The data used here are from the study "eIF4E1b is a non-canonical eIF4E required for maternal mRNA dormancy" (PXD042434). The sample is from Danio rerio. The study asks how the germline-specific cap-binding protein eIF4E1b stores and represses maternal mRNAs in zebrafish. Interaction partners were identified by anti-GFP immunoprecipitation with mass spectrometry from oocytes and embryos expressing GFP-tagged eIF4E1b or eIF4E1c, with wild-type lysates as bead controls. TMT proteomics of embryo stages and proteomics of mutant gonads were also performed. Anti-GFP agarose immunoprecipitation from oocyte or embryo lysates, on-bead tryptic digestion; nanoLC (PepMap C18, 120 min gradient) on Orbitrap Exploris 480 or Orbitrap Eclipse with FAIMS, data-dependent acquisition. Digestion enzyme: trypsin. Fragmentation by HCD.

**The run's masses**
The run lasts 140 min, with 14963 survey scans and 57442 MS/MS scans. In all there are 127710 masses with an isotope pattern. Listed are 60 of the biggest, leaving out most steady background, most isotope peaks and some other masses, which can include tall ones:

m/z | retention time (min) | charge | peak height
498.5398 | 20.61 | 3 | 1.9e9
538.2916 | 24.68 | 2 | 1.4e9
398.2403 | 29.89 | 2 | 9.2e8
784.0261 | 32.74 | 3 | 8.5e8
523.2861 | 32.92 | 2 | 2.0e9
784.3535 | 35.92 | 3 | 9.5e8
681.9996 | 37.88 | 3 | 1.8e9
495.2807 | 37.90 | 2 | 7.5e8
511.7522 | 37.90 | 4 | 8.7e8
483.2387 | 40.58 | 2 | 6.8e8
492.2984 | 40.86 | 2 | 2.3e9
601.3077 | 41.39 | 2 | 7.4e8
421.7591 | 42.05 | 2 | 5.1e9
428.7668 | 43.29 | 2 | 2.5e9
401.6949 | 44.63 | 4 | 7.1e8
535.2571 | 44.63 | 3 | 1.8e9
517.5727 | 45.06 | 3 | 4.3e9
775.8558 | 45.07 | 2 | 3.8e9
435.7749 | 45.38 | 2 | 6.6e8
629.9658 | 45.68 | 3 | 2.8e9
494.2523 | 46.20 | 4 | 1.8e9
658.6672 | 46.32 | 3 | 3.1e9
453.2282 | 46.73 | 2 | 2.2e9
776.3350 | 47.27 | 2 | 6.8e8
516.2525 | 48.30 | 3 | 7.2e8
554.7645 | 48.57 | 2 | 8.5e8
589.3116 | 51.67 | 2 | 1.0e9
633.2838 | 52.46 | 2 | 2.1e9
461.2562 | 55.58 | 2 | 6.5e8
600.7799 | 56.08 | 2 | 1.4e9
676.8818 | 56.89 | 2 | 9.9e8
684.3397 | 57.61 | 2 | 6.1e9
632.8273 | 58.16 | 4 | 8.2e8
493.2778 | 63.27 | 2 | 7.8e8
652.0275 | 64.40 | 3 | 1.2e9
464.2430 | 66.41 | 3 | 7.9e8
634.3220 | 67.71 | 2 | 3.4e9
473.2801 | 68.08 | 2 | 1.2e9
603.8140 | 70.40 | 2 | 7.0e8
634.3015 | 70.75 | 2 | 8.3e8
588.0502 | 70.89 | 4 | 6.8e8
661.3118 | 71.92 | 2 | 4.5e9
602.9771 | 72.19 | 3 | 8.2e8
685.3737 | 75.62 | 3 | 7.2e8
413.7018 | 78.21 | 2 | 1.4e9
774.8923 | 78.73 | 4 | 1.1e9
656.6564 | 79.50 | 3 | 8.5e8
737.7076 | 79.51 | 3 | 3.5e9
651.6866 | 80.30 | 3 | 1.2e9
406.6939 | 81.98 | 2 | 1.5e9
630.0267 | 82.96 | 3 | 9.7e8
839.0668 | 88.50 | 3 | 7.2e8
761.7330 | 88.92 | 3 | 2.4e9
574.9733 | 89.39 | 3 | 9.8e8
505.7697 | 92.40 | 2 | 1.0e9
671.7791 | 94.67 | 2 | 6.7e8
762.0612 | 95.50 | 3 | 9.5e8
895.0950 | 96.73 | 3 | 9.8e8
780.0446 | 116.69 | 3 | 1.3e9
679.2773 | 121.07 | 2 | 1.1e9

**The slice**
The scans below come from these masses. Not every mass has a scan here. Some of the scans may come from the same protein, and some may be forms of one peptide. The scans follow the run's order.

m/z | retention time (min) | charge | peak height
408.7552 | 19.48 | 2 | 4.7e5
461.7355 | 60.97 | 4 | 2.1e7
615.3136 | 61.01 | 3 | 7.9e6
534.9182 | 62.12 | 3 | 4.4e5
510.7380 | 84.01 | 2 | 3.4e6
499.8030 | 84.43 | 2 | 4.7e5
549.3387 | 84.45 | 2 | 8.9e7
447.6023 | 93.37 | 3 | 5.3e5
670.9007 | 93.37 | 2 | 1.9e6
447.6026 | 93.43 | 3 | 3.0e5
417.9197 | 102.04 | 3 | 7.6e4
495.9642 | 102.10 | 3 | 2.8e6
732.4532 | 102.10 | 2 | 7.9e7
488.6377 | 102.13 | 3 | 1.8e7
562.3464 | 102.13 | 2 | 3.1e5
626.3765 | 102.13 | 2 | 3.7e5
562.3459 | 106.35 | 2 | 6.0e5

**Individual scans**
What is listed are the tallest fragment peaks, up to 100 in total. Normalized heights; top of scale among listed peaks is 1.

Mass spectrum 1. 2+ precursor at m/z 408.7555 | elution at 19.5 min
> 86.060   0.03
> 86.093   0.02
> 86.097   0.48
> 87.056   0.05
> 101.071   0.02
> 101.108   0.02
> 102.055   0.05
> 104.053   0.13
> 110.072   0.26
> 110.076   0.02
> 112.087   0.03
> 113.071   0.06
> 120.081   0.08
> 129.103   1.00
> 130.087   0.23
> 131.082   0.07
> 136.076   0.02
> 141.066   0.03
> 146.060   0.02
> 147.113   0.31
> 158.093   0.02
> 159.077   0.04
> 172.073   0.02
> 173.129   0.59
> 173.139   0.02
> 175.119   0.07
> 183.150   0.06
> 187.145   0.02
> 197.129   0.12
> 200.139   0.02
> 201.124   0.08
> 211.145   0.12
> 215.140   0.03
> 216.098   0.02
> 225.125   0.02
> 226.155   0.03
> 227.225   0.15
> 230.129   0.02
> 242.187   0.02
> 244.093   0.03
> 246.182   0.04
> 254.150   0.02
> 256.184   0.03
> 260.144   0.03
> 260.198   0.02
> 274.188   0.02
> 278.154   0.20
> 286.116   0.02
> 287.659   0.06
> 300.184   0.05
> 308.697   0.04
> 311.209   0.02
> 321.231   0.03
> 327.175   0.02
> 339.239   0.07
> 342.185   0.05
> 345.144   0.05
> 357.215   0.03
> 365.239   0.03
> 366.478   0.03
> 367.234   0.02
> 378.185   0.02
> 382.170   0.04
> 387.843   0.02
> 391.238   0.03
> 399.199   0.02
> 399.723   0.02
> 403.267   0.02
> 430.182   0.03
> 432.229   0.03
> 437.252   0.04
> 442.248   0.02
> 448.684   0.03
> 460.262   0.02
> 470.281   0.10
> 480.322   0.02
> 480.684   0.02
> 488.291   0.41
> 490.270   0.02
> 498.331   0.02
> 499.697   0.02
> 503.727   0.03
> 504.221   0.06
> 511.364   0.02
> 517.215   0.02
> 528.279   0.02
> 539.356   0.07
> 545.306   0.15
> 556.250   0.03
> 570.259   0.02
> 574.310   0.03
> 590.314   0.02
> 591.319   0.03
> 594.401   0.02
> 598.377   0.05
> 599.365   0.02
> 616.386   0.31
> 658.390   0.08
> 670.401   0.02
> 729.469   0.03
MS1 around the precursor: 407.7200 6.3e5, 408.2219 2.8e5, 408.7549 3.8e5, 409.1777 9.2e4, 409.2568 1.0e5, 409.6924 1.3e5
First choice: SLKPIMK
Confidence in the match: 99%
Interpreted peaks: 86.097: imm(L/I) | 101.108: imm(K) | 104.053: imm(M) | 129.103: y1-H2O | 130.087: y1-NH3 | 147.113: y1 | 173.129: a2 | 183.150: int(PI-CO) | 201.124: b2 | 211.145: int(PI) | 226.155: int(KP) | 242.187: int(LK) | 260.144: y2-H2O | 278.154: y2 | 300.184: y5-NH3++ | 308.697: y5++ | 311.209: b3-H2O | 339.239: int(LKP) | 342.185: int(PIM) | 365.239: y6++ | 391.238: y3 | 470.281: y4-H2O | 488.291: y4 | 511.364: a5 | 539.356: b5 | 599.365: y5-NH3 | 616.386: y5 | 670.401: b6 | 729.469: y6

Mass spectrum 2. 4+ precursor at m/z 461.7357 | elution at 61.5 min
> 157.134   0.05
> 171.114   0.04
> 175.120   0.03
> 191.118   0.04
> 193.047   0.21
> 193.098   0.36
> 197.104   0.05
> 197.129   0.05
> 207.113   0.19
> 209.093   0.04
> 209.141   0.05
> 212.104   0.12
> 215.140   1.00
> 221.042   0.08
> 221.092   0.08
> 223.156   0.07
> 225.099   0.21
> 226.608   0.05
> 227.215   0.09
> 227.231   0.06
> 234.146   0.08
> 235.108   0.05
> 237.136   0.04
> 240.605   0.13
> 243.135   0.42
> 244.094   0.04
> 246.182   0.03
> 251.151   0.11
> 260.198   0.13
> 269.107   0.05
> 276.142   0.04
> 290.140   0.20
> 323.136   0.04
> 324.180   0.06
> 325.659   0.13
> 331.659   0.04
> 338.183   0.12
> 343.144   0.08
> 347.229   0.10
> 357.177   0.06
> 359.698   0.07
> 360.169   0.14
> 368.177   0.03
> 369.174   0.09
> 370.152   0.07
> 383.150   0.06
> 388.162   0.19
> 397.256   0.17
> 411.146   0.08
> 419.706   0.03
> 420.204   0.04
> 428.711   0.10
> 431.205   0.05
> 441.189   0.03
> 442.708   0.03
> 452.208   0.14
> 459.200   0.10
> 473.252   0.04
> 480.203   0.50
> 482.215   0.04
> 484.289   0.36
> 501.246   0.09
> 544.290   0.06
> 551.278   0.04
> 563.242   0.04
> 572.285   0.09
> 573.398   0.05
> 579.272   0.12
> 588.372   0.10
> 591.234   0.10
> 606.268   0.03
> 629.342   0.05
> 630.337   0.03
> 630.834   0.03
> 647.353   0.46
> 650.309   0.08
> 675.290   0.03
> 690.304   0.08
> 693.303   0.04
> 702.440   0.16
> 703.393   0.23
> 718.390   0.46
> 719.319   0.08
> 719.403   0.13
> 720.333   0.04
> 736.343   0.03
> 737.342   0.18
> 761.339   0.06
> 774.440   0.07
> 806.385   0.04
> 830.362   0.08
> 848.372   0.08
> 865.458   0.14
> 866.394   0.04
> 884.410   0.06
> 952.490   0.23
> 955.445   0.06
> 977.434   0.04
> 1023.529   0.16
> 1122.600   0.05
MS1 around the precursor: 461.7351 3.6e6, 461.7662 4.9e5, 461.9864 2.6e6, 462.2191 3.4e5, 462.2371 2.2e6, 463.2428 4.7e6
First choice: IEPNMHVASFAYSHIK
Confidence in the match: 99%
Interpreted peaks: 215.140: a2 | 243.135: b2 | 260.198: y2 | 324.180: y5++ | 338.183: int(SHI) | 343.144: int(PNM) | 359.698: y6++ | 368.177: int(MHV) | 370.152: int(YSH-H2O) | 383.150: int(NMH) | 388.162: int(YSH) | 397.256: y3 | 459.200: int(AYSH) | 480.203: int(PNMH) | 484.289: y4 | 501.246: int(YSHI) | 579.272: int(PNMHV) | 629.342: y5-H2O | 630.337: y11++ | 630.834: y11++ iso1 | 647.353: y5 | 650.309: int(PNMHVA) | 718.390: y6 | 865.458: y7 | 952.490: y8 | 1023.529: y9 | 1122.600: y10

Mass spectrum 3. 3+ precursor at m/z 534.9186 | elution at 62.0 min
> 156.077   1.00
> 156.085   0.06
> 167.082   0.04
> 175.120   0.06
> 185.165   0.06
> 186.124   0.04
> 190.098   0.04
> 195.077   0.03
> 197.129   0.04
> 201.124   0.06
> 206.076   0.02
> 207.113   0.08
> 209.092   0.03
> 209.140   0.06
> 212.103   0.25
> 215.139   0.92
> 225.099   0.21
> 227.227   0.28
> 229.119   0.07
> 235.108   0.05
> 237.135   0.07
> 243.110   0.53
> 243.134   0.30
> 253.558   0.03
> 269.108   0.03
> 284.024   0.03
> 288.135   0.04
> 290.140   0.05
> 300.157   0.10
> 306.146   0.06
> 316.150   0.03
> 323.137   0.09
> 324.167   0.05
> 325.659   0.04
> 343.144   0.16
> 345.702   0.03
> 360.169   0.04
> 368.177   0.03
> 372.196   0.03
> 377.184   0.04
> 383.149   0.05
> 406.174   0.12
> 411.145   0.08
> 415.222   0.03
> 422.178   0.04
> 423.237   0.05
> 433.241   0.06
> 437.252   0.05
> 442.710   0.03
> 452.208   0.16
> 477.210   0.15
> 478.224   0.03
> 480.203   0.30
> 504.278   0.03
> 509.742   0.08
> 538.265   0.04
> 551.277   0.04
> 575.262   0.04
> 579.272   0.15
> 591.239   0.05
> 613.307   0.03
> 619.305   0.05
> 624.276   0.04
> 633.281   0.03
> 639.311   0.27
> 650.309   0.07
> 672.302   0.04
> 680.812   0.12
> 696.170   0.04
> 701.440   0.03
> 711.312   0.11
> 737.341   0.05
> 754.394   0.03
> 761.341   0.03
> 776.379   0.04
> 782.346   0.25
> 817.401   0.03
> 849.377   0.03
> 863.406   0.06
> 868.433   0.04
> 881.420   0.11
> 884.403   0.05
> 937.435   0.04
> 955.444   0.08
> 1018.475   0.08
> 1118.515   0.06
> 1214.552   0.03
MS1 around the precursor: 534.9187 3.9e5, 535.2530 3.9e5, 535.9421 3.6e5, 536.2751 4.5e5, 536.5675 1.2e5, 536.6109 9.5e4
Compared with scan 2, this peptide measures about 241.18 Da lighter. Recurring here: that scan's b2. Shifted by that mass: that scan's y3 to 156.077 (y1 here), y4 to 243.110 (y2 here), y5 to 406.174 (y3 here), y6 to 477.210 (y4 here), y7 to 624.276 (y5 here).
First choice: IEPNMHVASFAYSH
Confidence in the match: 99%
Interpreted peaks: 156.077: y1 | 207.113: int(SF-CO) | 209.140: int(HV-CO) | 212.103: int(PN) | 215.139: a2 | 225.099: y2-H2O | 235.108: int(SF) | 237.135: int(HV) | 243.110: y2 | 243.134: b2 | 269.108: int(MH) | 288.135: int(ASF-H2O) | 306.146: int(ASF) | 343.144: int(PNM) | 368.177: int(MHV) | 377.184: int(ASFA) | 383.149: int(NMH) | 406.174: y3 | 477.210: y4 | 480.203: int(PNMH) | 509.742: y9++ | 575.262: y10++ | 579.272: int(PNMHV) | 624.276: y5 | 650.309: int(PNMHVA) | 711.312: y6 | 782.346: y7 | 863.406: y8-H2O | 881.420: y8 | 1018.475: y9

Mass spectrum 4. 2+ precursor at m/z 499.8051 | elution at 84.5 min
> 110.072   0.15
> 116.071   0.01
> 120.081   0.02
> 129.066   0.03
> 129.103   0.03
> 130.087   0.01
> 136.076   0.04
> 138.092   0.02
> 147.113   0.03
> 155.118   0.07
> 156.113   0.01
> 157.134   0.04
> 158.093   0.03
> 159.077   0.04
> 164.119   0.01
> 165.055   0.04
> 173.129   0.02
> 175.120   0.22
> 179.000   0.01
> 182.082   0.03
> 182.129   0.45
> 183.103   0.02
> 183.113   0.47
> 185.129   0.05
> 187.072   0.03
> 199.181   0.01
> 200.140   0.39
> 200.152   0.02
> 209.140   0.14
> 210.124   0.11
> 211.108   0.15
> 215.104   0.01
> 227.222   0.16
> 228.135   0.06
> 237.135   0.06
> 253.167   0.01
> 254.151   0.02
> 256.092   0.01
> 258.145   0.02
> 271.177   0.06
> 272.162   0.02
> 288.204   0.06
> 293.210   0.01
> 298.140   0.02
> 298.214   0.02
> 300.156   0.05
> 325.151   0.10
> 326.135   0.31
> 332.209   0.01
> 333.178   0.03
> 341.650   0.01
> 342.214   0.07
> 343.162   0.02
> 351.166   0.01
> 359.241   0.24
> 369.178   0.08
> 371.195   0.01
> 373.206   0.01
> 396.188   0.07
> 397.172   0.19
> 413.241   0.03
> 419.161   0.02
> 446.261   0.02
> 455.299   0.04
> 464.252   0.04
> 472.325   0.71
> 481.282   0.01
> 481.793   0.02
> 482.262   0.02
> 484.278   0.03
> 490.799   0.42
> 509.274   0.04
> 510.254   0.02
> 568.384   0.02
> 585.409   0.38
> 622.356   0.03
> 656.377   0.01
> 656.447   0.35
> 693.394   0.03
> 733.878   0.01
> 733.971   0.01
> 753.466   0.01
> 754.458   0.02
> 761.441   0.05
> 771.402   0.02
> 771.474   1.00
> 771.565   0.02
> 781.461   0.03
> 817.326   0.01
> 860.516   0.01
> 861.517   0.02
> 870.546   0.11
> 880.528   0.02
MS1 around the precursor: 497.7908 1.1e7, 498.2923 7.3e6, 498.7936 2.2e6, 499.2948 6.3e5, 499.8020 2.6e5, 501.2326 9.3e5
First choice: QVDAILALR
Confidence in the match: 99%
Interpreted peaks: 157.134: int(AI-CO) | 158.093: y1-NH3 | 159.077: int(DA-CO) | 175.120: y1 | 185.129: int(AI) | 187.072: int(DA) | 200.140: a2 | 210.124: b2-H2O | 211.108: b2-NH3 | 215.104: int(VD) | 228.135: b2 | 271.177: y2-NH3 | 288.204: y2 | 293.210: y5++ | 298.214: int(AIL) | 300.156: int(DAI) | 325.151: b3-H2O | 326.135: b3-NH3 | 342.214: y3-NH3 | 343.162: b3 | 359.241: y3 | 396.188: b4-H2O | 397.172: b4-NH3 | 413.241: int(DAIL) | 455.299: y4-NH3 | 472.325: y4 | 490.799: prec-H2O++ | 509.274: b5-H2O | 510.254: b5-NH3 | 568.384: y5-NH3 | 585.409: y5 | 622.356: b6-H2O | 656.447: y6 | 693.394: b7-H2O | 753.466: y7-H2O | 771.474: y7 | 870.546: y8

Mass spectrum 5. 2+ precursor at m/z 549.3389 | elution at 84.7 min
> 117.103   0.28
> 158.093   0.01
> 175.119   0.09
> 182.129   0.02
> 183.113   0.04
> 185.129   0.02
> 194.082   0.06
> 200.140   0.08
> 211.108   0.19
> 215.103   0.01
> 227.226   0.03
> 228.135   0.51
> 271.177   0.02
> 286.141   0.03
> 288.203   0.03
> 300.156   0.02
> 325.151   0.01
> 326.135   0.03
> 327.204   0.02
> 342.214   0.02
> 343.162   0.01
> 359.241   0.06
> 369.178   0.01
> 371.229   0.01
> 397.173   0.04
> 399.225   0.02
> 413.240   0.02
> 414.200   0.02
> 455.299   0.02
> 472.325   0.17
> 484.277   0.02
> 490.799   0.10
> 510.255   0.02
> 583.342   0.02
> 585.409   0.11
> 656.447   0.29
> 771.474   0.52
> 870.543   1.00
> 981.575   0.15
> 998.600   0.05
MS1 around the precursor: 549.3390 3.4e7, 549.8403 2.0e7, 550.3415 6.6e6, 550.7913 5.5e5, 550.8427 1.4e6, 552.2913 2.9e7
Against scan 4, this peptide measures about 99.07 Da heavier. The two peak together, so the shorter may have broken off the longer in the ion source. Recurring here: scan 4's y1, y2, y3, y4, y5, y6, y7 and y8. Shifted by that mass: that scan's b2 to 327.204 (b3 here).
First choice: VQVDAILALR
Confidence in the match: 99%
Interpreted peaks: 158.093: y1-NH3 | 175.119: y1 | 185.129: int(AI) | 200.140: a2 | 211.108: b2-NH3 | 215.103: int(VD) | 228.135: b2 | 271.177: y2-NH3 | 286.141: int(VDA) | 288.203: y2 | 300.156: int(DAI) | 327.204: b3 | 342.214: y3-NH3 | 343.162: int(QVD) | 359.241: y3 | 399.225: int(VDAI) | 413.240: int(DAIL) | 414.200: int(QVDA) | 455.299: y4-NH3 | 472.325: y4 | 490.799: y9-H2O++ | 585.409: y5 | 656.447: y6 | 771.474: y7 | 870.543: y8 | 981.575: y9-NH3 | 998.600: y9

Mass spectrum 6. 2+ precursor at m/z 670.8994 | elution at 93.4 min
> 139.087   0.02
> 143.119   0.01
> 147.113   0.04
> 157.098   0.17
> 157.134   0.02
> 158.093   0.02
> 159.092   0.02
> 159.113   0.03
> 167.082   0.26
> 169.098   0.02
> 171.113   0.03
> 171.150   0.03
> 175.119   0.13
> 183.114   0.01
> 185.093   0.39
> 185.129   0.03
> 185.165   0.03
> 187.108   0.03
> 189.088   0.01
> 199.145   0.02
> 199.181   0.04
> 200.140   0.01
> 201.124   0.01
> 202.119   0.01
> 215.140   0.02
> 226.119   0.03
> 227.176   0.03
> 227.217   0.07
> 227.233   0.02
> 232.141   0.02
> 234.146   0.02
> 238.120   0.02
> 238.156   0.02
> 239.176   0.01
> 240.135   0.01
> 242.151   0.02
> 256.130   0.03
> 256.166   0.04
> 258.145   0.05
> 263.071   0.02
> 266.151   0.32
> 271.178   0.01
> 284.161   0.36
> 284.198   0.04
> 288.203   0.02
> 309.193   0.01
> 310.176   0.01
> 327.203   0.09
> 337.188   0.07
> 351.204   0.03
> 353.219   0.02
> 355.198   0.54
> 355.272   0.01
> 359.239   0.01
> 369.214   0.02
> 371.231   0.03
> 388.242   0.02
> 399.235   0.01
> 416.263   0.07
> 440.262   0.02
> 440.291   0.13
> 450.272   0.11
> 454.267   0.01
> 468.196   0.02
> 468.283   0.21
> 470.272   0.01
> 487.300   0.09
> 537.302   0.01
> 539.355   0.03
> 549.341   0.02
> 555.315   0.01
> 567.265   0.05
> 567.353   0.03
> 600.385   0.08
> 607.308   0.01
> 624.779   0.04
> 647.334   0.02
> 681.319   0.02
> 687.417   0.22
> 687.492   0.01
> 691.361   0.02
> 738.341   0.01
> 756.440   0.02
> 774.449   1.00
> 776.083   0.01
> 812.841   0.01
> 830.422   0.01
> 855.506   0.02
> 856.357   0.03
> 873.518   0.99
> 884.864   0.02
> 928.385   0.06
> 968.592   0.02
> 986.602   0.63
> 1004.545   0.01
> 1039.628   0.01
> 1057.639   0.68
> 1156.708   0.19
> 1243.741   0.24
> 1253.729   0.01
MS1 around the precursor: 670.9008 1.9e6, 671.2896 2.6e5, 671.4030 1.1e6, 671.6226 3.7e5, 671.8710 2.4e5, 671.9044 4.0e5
First choice: PSVALVSSLAGALR
Confidence in the match: 99%
Interpreted peaks: 143.119: int(VA-CO) | 157.098: a2 | 157.134: int(AL-CO) | 158.093: y1-NH3 | 159.113: int(SV-CO) | 167.082: b2-H2O | 169.098: int(SV-H2O) | 171.113: int(VA) | 175.119: y1 | 183.114: int(SL-H2O) | 185.093: b2 | 185.129: int(AL) | 187.108: int(SV) | 201.124: int(SL) | 240.135: int(SVA-H2O) | 242.151: int(LAG) | 256.166: a3 | 258.145: int(SVA) | 266.151: b3-H2O | 271.178: y2-NH3 | 284.161: b3 | 284.198: int(VAL) | 288.203: y2 | 327.203: a4 | 337.188: b4-H2O | 355.198: b4 | 359.239: y3 | 371.231: int(SVAL) | 399.235: y4-NH3 | 416.263: y4 | 440.291: a5 | 450.272: b5-H2O | 468.283: b5 | 470.272: y5-NH3 | 487.300: y5 | 539.355: a6 | 549.341: b6-H2O | 567.353: b6 | 600.385: y6 | 687.417: y7 | 756.440: y8-H2O | 774.449: y8 | 855.506: y9-H2O | 873.518: y9 | 968.592: y10-H2O | 986.602: y10 | 1039.628: y11-H2O | 1057.639: y11 | 1156.708: y12 | 1243.741: y13

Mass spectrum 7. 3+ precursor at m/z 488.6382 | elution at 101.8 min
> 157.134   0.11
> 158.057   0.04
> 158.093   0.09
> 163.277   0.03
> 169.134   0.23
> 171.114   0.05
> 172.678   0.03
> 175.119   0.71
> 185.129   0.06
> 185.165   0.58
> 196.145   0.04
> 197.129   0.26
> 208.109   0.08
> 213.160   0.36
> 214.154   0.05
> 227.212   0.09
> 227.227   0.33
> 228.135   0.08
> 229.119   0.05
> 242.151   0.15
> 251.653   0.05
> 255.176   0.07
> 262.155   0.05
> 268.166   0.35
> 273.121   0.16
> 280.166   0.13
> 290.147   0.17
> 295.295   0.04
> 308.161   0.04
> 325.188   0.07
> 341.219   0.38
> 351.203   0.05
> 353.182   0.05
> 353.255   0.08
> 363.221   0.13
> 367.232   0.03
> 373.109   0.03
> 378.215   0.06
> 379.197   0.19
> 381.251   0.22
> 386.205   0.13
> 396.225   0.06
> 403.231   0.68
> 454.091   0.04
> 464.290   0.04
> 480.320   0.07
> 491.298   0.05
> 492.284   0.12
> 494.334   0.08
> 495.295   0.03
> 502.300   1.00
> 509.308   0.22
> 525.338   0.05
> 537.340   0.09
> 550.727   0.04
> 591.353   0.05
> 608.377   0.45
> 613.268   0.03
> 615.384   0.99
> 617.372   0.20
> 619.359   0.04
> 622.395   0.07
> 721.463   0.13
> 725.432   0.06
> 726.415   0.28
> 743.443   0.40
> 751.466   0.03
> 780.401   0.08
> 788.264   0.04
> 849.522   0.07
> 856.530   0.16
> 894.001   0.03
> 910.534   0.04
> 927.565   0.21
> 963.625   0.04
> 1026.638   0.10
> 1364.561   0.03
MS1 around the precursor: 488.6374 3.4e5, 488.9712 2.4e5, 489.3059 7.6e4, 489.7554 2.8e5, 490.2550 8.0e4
First choice: LVQPVALQLVLDR
Confidence in the match: 99%
Interpreted peaks: 157.134: int(AL-CO) | 158.093: y1-NH3 | 169.134: int(PV-CO) | 171.114: int(VA) | 175.119: y1 | 185.129: int(AL) | 185.165: a2 | 197.129: int(PV) | 213.160: b2 | 214.154: int(LQ-CO) | 228.135: int(VQ) | 229.119: int(LD) | 242.151: int(LQ) | 251.653: y4++ | 268.166: int(PVA) | 273.121: y2-NH3 | 290.147: y2 | 325.188: int(VQP) | 341.219: b3 | 363.221: y6-H2O++ | 381.251: int(PVAL) | 386.205: y3-NH3 | 396.225: int(QPVA) | 403.231: y3 | 464.290: y8++ | 502.300: y4 | 509.308: int(PVALQ) | 537.340: b5 | 591.353: b6-NH3 | 608.377: b6 | 615.384: y5 | 617.372: y11-H2O++ | 622.395: int(PVALQL) | 721.463: b7 | 725.432: y6-H2O | 726.415: y6-NH3 | 743.443: y6 | 849.522: b8 | 856.530: y7 | 910.534: y8-NH3 | 927.565: y8 | 1026.638: y9

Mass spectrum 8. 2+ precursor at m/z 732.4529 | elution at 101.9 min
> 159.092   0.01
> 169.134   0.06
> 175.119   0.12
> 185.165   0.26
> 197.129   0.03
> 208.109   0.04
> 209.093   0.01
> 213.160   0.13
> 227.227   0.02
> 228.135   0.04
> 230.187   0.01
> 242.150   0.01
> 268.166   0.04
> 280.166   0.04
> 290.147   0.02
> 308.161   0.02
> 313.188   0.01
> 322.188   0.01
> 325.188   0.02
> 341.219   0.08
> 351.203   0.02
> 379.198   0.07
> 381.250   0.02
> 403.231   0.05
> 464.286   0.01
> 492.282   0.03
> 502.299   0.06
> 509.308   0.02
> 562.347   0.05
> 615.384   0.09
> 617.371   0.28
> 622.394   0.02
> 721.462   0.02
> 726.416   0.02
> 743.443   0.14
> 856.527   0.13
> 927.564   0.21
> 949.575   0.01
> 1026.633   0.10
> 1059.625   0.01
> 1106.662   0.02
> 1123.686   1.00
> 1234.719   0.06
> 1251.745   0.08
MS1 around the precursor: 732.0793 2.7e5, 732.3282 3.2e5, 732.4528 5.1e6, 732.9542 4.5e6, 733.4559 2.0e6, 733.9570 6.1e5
Same neutral mass as scan 7, in a different charge state and at about the same time. The peaks in common include scan 7's y3, y4, y5, y6, y7, y8, y8++ and y9.
First choice: LVQPVALQLVLDR
Confidence in the match: 99%
Interpreted peaks: 169.134: int(PV-CO) | 175.119: y1 | 185.165: a2 | 197.129: int(PV) | 213.160: b2 | 228.135: int(VQ) | 242.150: int(LQ) | 268.166: int(PVA) | 290.147: y2 | 313.188: int(ALQ) | 325.188: int(VQP) | 341.219: b3 | 381.250: int(PVAL) | 403.231: y3 | 464.286: y8++ | 502.299: y4 | 509.308: int(PVALQ) | 562.347: y10++ | 615.384: y5 | 617.371: y11-H2O++ | 622.394: int(PVALQL) | 721.462: b7 | 726.416: y6-NH3 | 743.443: y6 | 856.527: y7 | 927.564: y8 | 1026.633: y9 | 1106.662: y10-NH3 | 1123.686: y10 | 1234.719: y11-NH3 | 1251.745: y11

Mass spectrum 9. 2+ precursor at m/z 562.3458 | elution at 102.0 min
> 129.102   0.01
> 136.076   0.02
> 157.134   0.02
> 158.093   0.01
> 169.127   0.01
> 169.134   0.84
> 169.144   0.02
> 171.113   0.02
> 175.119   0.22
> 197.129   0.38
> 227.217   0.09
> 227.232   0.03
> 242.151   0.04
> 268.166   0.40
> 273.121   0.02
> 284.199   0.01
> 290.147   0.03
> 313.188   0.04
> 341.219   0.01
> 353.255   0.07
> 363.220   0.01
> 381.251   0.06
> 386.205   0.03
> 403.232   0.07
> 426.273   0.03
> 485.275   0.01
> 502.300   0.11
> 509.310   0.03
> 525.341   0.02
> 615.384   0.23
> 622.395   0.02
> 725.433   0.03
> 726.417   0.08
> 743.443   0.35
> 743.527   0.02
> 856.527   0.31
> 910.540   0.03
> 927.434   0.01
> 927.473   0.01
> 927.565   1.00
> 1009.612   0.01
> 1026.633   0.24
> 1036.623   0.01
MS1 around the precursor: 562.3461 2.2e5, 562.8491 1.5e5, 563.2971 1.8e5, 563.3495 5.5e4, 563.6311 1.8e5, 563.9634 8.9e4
Against scan 8, the neutral mass is about 340.21 Da lighter. The two peak together, so the shorter may have broken off the longer in the ion source. The peaks in common include that scan's y2, y3, y4, y5, y6, y7, y8 and y9. Shifted by that mass: scan 8's b7 to 381.251 (b4 here).
First choice: PVALQLVLDR
Confidence in the match: 99%
Interpreted peaks: 158.093: y1-NH3 | 169.134: a2 | 171.113: int(VA) | 175.119: y1 | 197.129: b2 | 242.151: int(LQ) | 268.166: b3 | 273.121: y2-NH3 | 284.199: int(VAL) | 290.147: y2 | 313.188: int(ALQ) | 341.219: int(QLV) | 353.255: a4 | 363.220: y6-H2O++ | 381.251: b4 | 386.205: y3-NH3 | 403.232: y3 | 426.273: int(ALQL) | 485.275: y4-NH3 | 502.300: y4 | 509.310: b5 | 615.384: y5 | 622.395: b6 | 725.433: y6-H2O | 726.417: y6-NH3 | 743.443: y6 | 856.527: y7 | 910.540: y8-NH3 | 927.565: y8 | 1009.612: y9-NH3 | 1026.633: y9

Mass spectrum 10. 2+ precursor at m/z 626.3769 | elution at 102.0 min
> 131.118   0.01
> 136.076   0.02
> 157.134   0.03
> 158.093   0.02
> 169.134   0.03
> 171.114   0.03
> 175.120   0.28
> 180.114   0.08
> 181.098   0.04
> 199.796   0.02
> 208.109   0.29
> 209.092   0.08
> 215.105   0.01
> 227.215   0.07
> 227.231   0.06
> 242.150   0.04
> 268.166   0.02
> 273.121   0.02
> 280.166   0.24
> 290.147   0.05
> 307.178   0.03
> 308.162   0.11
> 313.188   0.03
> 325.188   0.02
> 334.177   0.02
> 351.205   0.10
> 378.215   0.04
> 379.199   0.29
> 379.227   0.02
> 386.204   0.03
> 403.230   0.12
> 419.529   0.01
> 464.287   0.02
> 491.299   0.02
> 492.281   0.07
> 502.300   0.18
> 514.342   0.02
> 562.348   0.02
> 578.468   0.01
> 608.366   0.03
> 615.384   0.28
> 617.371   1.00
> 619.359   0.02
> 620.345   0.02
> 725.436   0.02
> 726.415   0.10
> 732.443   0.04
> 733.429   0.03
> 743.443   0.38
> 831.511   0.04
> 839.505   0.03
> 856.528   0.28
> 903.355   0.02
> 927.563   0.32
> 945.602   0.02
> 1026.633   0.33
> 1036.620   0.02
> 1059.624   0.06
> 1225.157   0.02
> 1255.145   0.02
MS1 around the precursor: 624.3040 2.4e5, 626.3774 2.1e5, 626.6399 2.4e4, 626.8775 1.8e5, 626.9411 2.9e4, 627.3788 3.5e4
Relative to scan 9, this peptide measures about 128.06 Da heavier. The two peak together, so the shorter may have broken off the longer in the ion source. Shared peaks include scan 9's y2, y3, y4, y5, y6, y7, y8 and y9. Moved by the same mass: that scan's b2 to 325.188 (b3 here).
First choice: QPVALQLVLDR
Confidence in the match: 99%
Interpreted peaks: 158.093: y1-NH3 | 171.114: int(VA) | 175.120: y1 | 208.109: b2-H2O | 209.092: b2-NH3 | 242.150: int(LQ) | 268.166: int(PVA) | 273.121: y2-NH3 | 290.147: y2 | 307.178: b3-H2O | 308.162: b3-NH3 | 313.188: int(ALQ) | 325.188: b3 | 378.215: b4-H2O | 379.199: b4-NH3 | 386.204: y3-NH3 | 403.230: y3 | 464.287: y8++ | 491.299: b5-H2O | 492.281: b5-NH3 | 502.300: y4 | 562.348: y10++ | 615.384: y5 | 617.371: prec-H2O++ | 619.359: b6-H2O | 620.345: b6-NH3 | 725.436: y6-H2O | 726.415: y6-NH3 | 732.443: b7-H2O | 733.429: b7-NH3 | 743.443: y6 | 831.511: b8-H2O | 839.505: y7-NH3 | 856.528: y7 | 927.563: y8 | 1026.633: y9 | 1059.624: b10-H2O

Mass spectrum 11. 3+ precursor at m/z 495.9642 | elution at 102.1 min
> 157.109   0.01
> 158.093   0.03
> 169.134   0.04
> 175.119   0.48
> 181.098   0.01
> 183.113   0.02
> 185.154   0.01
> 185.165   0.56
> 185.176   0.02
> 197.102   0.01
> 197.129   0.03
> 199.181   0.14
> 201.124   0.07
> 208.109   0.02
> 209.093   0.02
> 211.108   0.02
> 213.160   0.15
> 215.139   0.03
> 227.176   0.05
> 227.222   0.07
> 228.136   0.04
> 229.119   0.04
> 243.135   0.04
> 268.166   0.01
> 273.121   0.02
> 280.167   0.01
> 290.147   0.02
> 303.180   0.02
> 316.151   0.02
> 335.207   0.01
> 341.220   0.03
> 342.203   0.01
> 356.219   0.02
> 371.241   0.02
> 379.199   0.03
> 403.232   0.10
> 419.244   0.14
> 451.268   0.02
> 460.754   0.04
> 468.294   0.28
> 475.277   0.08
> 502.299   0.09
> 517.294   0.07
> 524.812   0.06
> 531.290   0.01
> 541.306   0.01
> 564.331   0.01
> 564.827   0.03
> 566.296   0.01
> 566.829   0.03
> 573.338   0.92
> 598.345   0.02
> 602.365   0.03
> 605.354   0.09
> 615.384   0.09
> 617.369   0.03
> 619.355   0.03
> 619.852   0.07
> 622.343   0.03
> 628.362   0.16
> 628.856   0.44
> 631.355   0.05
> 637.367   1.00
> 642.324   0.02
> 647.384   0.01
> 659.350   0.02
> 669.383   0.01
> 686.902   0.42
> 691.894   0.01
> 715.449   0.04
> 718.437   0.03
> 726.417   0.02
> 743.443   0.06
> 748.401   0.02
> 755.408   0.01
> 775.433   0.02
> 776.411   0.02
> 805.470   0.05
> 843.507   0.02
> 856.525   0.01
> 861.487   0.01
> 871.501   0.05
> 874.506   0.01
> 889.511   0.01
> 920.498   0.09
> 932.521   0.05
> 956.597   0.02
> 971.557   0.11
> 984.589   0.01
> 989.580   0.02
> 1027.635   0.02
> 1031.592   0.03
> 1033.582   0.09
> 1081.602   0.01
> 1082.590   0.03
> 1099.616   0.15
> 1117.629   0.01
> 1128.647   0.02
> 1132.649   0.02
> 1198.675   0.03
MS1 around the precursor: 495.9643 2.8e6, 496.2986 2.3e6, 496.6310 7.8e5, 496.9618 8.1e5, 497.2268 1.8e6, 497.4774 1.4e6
First choice: not identified

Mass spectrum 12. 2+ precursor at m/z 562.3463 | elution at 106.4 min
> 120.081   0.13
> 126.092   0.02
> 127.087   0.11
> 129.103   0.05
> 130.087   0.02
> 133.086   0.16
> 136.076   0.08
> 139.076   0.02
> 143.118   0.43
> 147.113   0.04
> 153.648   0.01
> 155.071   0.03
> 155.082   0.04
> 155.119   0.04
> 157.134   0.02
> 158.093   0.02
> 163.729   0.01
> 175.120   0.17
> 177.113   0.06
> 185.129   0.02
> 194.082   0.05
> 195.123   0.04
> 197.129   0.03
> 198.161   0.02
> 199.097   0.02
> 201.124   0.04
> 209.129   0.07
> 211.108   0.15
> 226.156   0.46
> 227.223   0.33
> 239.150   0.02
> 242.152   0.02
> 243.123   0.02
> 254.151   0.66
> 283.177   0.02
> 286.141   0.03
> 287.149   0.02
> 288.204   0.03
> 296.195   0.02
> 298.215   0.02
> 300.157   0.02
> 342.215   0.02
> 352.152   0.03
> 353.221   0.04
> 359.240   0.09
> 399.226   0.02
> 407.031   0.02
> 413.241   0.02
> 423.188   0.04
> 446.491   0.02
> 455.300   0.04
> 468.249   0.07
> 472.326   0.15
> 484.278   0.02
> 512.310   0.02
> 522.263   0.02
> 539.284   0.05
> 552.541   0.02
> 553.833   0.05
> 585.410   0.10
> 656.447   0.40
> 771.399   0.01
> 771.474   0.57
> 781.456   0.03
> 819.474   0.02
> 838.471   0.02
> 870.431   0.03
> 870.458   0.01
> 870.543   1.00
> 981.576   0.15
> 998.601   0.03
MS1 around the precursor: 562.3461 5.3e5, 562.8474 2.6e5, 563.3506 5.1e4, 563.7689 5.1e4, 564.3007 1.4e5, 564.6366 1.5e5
Compared with scan 5, the neutral mass is about 26.01 Da heavier. The peaks in common include scan 5's y2, y3, y4, y5, y6, y7, y8 and y9. Shifted by that mass: scan 5's b2 to 254.151, b3 to 353.221.
First choice: [Delta:H(2)C(2)]-VQVDAILALR
Confidence in the match: 90%
Interpreted peaks: 126.092: b1 | 157.134: int(AI-CO) | 158.093: y1-NH3 | 175.120: y1 | 185.129: int(AI) | 226.156: a2 | 254.151: b2 | 286.141: int(VDA) | 288.204: y2 | 298.215: int(AIL) | 300.157: int(DAI) | 342.215: y3-NH3 | 353.221: b3 | 359.240: y3 | 399.226: int(VDAI) | 413.241: int(DAIL) | 455.300: y4-NH3 | 468.249: b4 | 472.326: y4 | 522.263: b5-NH3 | 539.284: b5 | 553.833: prec-NH3++ | 585.410: y5 | 656.447: y6 | 771.474: y7 | 870.543: y8 | 981.576: y9-NH3 | 998.601: y9

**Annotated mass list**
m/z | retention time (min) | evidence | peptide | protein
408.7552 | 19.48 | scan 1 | SLKPIMK | vtg1
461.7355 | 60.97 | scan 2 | IEPNMHVASFAYSHIK | vtg1
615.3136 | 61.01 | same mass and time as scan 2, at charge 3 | IEPNMHVASFAYSHIK | vtg1
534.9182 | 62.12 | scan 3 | IEPNMHVASFAYSH | vtg1
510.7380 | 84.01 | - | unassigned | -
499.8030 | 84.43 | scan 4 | QVDAILALR | vtg1
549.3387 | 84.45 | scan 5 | VQVDAILALR | vtg1
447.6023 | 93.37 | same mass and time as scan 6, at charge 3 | PSVALVSSLAGALR | vtg1
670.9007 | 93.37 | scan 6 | PSVALVSSLAGALR | vtg1
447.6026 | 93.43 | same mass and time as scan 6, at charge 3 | PSVALVSSLAGALR | vtg1
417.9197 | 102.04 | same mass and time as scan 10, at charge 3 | QPVALQLVLDR | vtg1
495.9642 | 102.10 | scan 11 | unassigned | -
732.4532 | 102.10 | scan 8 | LVQPVALQLVLDR | vtg1
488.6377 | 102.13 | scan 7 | LVQPVALQLVLDR | vtg1
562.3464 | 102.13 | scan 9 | PVALQLVLDR | vtg1
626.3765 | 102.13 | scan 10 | QPVALQLVLDR | vtg1
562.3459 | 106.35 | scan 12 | [Delta:H(2)C(2)]-VQVDAILALR | vtg1

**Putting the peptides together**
- Scans 1, 2, 3, 4, 5, 6, 7, 8, 9, 10 and 12: 9 peptides of Vitellogenin 1 (vtg1, Q1LWN2). These scans cover residues 492-498, 514-523, 532-544 and 563-592 of its 1362 residues.